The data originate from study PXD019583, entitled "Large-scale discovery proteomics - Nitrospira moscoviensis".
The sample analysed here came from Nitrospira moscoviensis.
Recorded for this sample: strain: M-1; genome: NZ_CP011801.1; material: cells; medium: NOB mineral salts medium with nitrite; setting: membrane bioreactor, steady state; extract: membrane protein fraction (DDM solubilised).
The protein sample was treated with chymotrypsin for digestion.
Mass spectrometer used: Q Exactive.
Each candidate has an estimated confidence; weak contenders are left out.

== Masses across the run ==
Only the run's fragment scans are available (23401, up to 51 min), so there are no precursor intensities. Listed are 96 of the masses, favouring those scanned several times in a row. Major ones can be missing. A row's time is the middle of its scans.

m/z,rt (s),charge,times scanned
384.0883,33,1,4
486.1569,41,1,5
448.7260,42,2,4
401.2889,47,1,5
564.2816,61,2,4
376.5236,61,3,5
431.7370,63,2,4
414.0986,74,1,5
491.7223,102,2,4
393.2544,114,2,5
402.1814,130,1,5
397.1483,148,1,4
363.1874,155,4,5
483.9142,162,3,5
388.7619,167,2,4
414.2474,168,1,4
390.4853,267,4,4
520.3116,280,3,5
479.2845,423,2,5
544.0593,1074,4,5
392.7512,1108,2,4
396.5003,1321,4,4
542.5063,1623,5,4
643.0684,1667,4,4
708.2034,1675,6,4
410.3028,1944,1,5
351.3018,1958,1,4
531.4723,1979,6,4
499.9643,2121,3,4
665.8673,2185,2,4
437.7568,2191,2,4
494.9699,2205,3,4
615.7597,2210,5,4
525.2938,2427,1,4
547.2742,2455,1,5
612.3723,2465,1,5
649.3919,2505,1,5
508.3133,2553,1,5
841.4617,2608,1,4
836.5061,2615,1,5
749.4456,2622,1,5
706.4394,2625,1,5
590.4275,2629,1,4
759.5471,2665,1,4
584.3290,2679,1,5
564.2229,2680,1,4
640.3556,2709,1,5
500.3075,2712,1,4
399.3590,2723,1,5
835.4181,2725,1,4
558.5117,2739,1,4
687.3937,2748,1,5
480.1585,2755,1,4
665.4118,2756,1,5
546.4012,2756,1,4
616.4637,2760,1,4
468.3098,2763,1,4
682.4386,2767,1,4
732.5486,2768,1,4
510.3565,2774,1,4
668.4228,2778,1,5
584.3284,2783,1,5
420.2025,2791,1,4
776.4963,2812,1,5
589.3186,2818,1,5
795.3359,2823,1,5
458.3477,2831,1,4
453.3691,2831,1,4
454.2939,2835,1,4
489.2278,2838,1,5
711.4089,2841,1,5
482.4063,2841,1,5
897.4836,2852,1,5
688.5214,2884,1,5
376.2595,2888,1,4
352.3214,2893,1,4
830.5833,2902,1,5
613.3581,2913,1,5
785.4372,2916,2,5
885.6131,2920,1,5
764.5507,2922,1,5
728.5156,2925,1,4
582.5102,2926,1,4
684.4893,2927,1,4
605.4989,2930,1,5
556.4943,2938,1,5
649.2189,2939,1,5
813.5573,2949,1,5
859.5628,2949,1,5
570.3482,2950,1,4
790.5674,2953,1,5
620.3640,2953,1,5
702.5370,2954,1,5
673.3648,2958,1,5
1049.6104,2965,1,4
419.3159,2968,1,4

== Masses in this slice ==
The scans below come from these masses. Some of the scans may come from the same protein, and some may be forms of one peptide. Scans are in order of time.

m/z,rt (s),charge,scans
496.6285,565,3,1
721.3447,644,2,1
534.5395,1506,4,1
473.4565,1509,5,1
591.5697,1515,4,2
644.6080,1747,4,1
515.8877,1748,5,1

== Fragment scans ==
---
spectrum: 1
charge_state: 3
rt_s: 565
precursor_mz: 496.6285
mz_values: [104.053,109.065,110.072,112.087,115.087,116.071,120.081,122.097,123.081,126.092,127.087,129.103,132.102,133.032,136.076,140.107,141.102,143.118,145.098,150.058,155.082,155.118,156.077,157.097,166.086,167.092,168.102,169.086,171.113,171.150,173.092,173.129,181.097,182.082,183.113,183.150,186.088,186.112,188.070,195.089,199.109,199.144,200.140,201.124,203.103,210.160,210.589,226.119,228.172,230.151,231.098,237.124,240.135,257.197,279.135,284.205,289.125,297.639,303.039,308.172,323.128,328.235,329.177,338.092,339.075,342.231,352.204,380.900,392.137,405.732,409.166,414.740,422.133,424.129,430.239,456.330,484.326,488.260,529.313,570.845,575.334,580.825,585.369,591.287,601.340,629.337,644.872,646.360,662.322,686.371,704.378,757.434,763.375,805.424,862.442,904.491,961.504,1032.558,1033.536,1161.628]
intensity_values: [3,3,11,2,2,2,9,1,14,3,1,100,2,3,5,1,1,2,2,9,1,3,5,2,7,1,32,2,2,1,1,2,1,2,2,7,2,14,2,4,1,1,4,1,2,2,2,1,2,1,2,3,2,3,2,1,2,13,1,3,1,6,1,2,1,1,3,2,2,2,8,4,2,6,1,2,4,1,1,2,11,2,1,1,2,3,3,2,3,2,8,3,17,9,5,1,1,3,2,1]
Fragment matches:
y1 +M 150.058
y5 575.334
y6 +E 704.378
y7 +T 805.424
y8 +V 904.491
y9 +G 961.504
y10 +A 1032.558
y11^2+ +K 580.825
y12^2+ +K 644.872
b2 +AK 200.140
b3 +K 328.235
b4 +K 456.330
b7^2+ +AGV 342.231
b11^2+ 570.845
y6-H2O 686.371
b2-NH3 183.113
imm. M 104.053
imm. R-NH3 112.087
Assignment: AKKKAGVTEARVVM
Match probability: 0.99

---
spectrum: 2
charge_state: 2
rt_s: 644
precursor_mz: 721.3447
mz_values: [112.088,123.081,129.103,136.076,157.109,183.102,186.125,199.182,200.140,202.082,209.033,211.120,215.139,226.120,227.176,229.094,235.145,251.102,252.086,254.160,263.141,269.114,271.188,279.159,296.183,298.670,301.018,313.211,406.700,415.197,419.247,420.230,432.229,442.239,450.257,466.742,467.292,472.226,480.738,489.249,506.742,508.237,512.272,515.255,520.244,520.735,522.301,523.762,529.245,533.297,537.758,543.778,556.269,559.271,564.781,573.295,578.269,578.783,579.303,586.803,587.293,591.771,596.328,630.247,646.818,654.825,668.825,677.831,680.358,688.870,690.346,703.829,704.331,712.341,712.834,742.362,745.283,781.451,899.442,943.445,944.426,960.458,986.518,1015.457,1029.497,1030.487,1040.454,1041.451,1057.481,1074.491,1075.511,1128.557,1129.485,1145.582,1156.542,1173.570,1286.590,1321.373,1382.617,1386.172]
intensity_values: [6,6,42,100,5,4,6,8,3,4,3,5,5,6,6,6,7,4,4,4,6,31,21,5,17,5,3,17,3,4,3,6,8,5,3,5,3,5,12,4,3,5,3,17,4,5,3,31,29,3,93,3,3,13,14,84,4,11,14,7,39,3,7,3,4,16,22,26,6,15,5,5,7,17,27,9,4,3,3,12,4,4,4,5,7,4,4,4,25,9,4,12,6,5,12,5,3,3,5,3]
Fragment matches:
y2 +YS 269.114
y10 1129.485
b2 +RR 313.211
b5 +PGE 596.328
b8 +YSN 960.458
b8^2+ 480.738
b9^2+ +N 537.758
b10 +V 1173.570
b10^2+ 587.293
b11^2+ +Y 668.825
y2-H2O 251.102
b2-NH3 296.183
b4-NH3 450.257
b5-NH3 579.303
b6-NH3 742.362
b7-NH3^2+ 415.197
b8-NH3 943.445
b8-NH3^2+ 472.226
b9-NH3 1057.481
b9-NH3^2+ 529.245
b10-NH3 1156.542
b10-NH3^2+ 578.783
a10 1145.582
precursor-H2O^2+ 712.341
precursor-NH3^2+ 712.834
internal SN 202.082
internal NN 229.094
internal VY-CO 235.145
internal RP 254.160
internal VY 263.141
imm. R-NH3 112.088
imm. Y 136.076
Assignment: RRPGEYSNNVYS
Match probability: 0.99

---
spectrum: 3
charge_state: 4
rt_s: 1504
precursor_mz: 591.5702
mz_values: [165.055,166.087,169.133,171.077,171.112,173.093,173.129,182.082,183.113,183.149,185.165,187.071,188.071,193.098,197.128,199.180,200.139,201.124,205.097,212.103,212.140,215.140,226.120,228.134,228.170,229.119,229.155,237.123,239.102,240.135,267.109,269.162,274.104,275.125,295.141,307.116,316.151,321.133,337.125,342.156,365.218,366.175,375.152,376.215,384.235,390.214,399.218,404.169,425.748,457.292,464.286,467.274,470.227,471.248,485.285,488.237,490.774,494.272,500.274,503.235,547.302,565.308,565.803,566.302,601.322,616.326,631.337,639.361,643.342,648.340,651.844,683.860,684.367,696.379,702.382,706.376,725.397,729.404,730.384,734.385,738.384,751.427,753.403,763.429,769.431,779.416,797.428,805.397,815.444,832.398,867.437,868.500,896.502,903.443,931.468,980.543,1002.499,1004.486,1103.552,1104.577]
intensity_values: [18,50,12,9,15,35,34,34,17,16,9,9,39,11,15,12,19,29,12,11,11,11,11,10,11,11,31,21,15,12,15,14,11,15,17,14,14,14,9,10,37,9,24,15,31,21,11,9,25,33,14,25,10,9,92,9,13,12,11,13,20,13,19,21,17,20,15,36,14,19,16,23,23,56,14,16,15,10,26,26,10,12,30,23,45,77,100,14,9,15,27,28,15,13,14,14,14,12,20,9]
Fragment matches:
y1 +F 166.087
y2 +A 237.123
y3 +K 365.218
y3^2+ 183.113
y4 +V 464.286
y6 +HE 730.384
y7 +H 867.437
y8 +I 980.543
y8^2+ 490.774
y11^2+ +SDI 648.340
y12^2+ +A 683.860
y13^2+ +T 734.385
b3 +RIN 384.235
b4 +T 485.285
b6 +PG 639.361
b7 +G 696.379
b8 +T 797.428
b8^2+ 399.218
b9 +V 896.502
y18-NH3^2+ 931.468
b4-H2O 467.274
b5-NH3 565.308
b8-H2O 779.416
b8-H2O^2+ 390.214
a4 457.292
a8 769.431
a9 868.500
internal PGG 212.103
internal ASD 274.104
internal SDI 316.151
internal HEV 366.175
internal TASD 375.152
internal HHE 404.169
internal HEVK 494.272
internal HHEV 503.235
y12^2+ isotope 684.367
Assignment: RINTPGGTVTASDIIHHEVKAF
Match probability: 0.99

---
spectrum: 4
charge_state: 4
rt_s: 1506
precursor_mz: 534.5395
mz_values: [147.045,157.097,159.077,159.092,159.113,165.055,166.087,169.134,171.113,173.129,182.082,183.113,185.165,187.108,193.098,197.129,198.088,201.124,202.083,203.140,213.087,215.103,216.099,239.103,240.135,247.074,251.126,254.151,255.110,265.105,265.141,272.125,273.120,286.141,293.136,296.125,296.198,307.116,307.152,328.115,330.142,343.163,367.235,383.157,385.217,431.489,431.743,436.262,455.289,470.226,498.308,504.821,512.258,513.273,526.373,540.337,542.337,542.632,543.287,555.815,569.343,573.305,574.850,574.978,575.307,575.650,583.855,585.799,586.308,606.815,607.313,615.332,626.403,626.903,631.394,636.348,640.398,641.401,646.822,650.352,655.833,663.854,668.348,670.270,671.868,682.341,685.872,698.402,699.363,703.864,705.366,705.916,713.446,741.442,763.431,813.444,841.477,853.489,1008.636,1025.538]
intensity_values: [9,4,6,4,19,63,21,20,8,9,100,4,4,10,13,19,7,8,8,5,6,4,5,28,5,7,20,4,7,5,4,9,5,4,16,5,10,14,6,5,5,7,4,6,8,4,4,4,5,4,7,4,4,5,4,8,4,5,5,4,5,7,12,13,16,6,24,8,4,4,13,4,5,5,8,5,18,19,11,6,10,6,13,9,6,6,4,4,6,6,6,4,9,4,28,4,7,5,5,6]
Fragment matches:
y1 +Y 182.082
y2 +G 239.103
y3 +G 296.125
y4 +S 383.157
b6 713.446
b8^2+ +PV 455.289
b9 +V 1008.636
b9^2+ 504.821
b10^2+ +A 540.337
b11^2+ +S 583.855
b12^2+ +I 640.398
b13^2+ +M 705.916
b14^2+ +D 763.431
b16^2+ +VG 841.477
b11-H2O^2+ 574.850
b12-H2O^2+ 631.394
internal GAS-H2O 198.088
internal SGG 202.083
internal GAS 216.099
internal DVG 272.125
internal GASG 273.120
internal VPV 296.198
internal DVGA 343.163
internal PVVA 367.235
Assignment: KSNRKVPVVASIMDVGASGGY
Match probability: 0.99

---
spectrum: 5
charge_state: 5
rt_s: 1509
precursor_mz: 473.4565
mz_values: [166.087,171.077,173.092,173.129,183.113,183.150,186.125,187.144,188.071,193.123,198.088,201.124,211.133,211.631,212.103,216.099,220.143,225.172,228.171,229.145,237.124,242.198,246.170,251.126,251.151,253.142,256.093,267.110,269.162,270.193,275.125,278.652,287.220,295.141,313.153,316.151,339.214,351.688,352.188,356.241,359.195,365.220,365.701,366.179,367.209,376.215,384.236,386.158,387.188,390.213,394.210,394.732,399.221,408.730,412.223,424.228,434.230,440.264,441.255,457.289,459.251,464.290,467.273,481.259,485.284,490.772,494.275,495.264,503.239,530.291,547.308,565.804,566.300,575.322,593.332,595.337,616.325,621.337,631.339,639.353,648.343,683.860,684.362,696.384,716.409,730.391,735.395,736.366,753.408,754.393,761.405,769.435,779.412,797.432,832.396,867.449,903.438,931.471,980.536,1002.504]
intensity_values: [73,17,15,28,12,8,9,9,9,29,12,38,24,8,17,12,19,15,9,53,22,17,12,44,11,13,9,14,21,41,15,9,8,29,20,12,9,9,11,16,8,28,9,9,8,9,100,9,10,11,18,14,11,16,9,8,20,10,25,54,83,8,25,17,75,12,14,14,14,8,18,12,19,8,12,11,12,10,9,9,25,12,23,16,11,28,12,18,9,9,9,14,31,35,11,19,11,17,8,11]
The same neutral mass as scan 3, in a different charge state and at about the same time. The peaks in common include scan 3's y3^2+, y4, y6, y7, y8, y8^2+, y11^2+ and y12^2+.
Fragment matches:
y1 +F 166.087
y2 +A 237.124
y3 +K 365.220
y3^2+ 183.113
y4 +V 464.290
y5 +E 593.332
y6 +H 730.391
y6^2+ 365.701
y7 +H 867.449
y7^2+ 434.230
y8 +I 980.536
y8^2+ 490.772
y9^2+ +I 547.308
y11^2+ +SD 648.343
y12^2+ +A 683.860
b2 +RI 270.193
b3 +N 384.236
b4 +T 485.284
b6 +PG 639.353
b7 +G 696.384
b8 +T 797.432
b8^2+ 399.221
y5-H2O 575.322
y18-NH3^2+ 931.471
b3-NH3 367.209
b4-H2O 467.273
b8-H2O 779.412
b8-H2O^2+ 390.213
a2 242.198
a3 356.241
a4 457.289
a8 769.435
internal GGT-H2O 198.088
internal PGG 212.103
internal GGT 216.099
internal NTP-H2O 295.141
internal NTP 313.153
internal SDI 316.151
internal GTVT 359.195
internal HEV 366.179
internal ASDI 387.188
internal PGGTV 412.223
internal HEVK 494.275
internal HHEV 503.239
Assignment: RINTPGGTVTASDIIHHEVKAF
Match probability: 0.99

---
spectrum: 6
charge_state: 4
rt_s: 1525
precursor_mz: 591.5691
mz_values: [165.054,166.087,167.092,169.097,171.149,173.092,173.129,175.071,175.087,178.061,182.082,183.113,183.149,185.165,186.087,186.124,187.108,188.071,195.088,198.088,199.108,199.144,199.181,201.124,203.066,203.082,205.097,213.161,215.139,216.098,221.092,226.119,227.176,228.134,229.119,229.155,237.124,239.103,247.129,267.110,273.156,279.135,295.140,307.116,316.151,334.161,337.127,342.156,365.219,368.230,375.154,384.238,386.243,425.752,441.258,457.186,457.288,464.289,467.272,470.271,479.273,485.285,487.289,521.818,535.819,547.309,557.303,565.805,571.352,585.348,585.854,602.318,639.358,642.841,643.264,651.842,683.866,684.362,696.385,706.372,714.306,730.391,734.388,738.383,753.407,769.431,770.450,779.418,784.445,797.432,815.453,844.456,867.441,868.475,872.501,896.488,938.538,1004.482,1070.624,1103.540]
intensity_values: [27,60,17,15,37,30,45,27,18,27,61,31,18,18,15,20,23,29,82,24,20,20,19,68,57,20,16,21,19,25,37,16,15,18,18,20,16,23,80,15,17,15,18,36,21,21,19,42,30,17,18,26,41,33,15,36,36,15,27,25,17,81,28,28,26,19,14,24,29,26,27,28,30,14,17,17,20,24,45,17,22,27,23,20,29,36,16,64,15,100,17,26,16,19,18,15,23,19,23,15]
The same neutral mass as scan 5, at another charge and at about the same time. Shared peaks include that scan's y2, y3, y3^2+, y4, y6, y7, y9^2+ and y12^2+.
Fragment matches:
y1 +F 166.087
y2 +A 237.124
y3 +K 365.219
y3^2+ 183.113
y4 +V 464.289
y6 +HE 730.391
y7 +H 867.441
y9^2+ +II 547.309
y12^2+ +ASD 683.866
y13^2+ +T 734.388
b3 +RIN 384.238
b4 +T 485.285
b6 +PG 639.358
b7 +G 696.385
b8 +T 797.432
b9 +V 896.488
b4-H2O 467.272
b8-H2O 779.418
a4 457.288
a8 769.431
internal GGT-H2O 198.088
internal GGT 216.098
internal SDI 316.151
internal TASD 375.154
y12^2+ isotope 684.362
Assignment: RINTPGGTVTASDIIHHEVKAF
Match probability: 0.99

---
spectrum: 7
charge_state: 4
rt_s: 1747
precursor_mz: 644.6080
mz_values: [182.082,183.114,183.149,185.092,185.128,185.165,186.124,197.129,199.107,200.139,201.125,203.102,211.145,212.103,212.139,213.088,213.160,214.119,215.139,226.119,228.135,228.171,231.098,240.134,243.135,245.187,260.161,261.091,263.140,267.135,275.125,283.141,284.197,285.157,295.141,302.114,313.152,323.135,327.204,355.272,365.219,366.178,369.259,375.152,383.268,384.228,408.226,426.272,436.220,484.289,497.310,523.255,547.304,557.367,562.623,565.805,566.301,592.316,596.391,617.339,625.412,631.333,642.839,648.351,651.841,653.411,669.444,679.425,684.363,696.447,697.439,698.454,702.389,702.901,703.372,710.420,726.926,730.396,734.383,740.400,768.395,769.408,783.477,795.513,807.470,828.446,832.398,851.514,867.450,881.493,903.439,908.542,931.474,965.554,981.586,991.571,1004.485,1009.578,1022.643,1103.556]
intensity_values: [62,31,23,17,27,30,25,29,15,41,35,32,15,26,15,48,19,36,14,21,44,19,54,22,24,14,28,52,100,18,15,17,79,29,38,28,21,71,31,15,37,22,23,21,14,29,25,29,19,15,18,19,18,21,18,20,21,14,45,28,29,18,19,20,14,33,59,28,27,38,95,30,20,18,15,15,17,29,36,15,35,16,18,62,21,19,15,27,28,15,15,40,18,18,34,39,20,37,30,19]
Against scan 3, this peptide measures about 212.15 Da heavier. Recurring here: that scan's y3, y3^2+, y6, y7, y11^2+ and y13^2+. Moved by the same mass: scan 3's b3 to 596.391 (b5 here), b4 to 697.439 (b6 here), b6 to 851.514 (b8 here), b7 to 908.542 (b9 here), b8 to 1009.578 (b10 here).
Fragment matches:
y3 +KAF 365.219
y3^2+ 183.114
y6 +HEV 730.396
y7 +H 867.450
y9^2+ +II 547.304
y11^2+ +SD 648.351
y13^2+ +TA 734.383
b2 +VL 213.160
b3 +R 369.259
b5 +IN 596.391
b6 +T 697.439
b8 +PG 851.514
b9 +G 908.542
b10 +T 1009.578
y18-NH3^2+ 931.474
b6-H2O 679.425
b10-H2O 991.571
a2 185.165
a6 669.444
a10 981.586
internal PGG 212.103
internal NTP-H2O 295.141
internal NTP 313.152
internal HEV 366.178
internal TASD 375.152
Assignment: VLRINTPGGTVTASDIIHHEVKAF
Match probability: 0.99

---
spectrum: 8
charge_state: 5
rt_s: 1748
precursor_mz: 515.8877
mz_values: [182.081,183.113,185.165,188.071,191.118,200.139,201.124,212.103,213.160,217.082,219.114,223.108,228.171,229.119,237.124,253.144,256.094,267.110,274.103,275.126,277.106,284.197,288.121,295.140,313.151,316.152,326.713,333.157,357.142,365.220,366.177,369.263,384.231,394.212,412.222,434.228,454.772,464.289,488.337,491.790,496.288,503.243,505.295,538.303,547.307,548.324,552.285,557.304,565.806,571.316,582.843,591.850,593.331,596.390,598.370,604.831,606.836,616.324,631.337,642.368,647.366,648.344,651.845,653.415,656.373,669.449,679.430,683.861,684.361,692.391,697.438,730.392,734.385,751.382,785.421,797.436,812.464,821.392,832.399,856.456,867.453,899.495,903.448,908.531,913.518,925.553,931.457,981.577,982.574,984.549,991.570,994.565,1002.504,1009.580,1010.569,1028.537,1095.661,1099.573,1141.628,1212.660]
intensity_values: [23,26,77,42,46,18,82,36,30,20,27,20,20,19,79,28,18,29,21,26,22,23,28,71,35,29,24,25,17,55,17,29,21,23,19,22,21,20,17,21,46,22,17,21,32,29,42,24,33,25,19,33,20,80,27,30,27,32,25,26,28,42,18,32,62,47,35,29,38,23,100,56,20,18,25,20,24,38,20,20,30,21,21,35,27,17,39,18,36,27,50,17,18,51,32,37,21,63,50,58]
Same neutral mass as scan 7, at another charge and at about the same time. The peaks in common include scan 7's b9, b10, y3, y3^2+, y6, y7, y11^2+ and y13^2+.
Fragment matches:
y2 +AF 237.124
y3 +K 365.220
y3^2+ 183.113
y4 +V 464.289
y5 +E 593.331
y6 +H 730.392
y7 +H 867.453
y7^2+ 434.228
y10^2+ +DII 604.831
y11^2+ +S 648.344
y12^2+ +A 683.861
y13^2+ +T 734.385
b2 +VL 213.160
b3 +R 369.263
b5 +IN 596.390
b6 +T 697.438
b9 +PGG 908.531
b9^2+ 454.772
b10 +T 1009.580
b10^2+ 505.295
y2-H2O 219.114
y9-H2O^2+ 538.303
b6-H2O 679.430
b10-H2O 991.570
b10-H2O^2+ 496.288
a2 185.165
internal PGG 212.103
internal ASD-H2O 256.094
internal ASD 274.103
internal NTP-H2O 295.140
internal NTP 313.151
internal SDI 316.152
internal HEV 366.177
internal PGGTV 412.222
y12^2+ isotope 684.361
Assignment: VLRINTPGGTVTASDIIHHEVKAF
Match probability: 0.99

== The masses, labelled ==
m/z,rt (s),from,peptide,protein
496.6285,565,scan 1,AKKKAGVTEARVVM,Putative Signal peptide peptidase SppA (A0A0K2GFI8)
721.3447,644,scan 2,RRPGEYSNNVYS,Putative Signal peptide peptidase SppA (A0A0K2GFI8)
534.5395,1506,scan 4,KSNRKVPVVASIMDVGASGGY,Putative Signal peptide peptidase SppA (A0A0K2GFI8)
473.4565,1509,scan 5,RINTPGGTVTASDIIHHEVKAF,Putative Signal peptide peptidase SppA (A0A0K2GFI8)
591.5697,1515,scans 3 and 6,RINTPGGTVTASDIIHHEVKAF,Putative Signal peptide peptidase SppA (A0A0K2GFI8)
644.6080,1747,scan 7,VLRINTPGGTVTASDIIHHEVKAF,Putative Signal peptide peptidase SppA (A0A0K2GFI8)
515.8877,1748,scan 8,VLRINTPGGTVTASDIIHHEVKAF,Putative Signal peptide peptidase SppA (A0A0K2GFI8)

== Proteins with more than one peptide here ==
- Scans 1, 2, 3, 4, 5, 6, 7 and 8: 5 peptides of Putative Signal peptide peptidase SppA (NITMOv2_3323, A0A0K2GFI8). These scans cover residues 88-132, 258-271 and 273-284 of its 317 residues.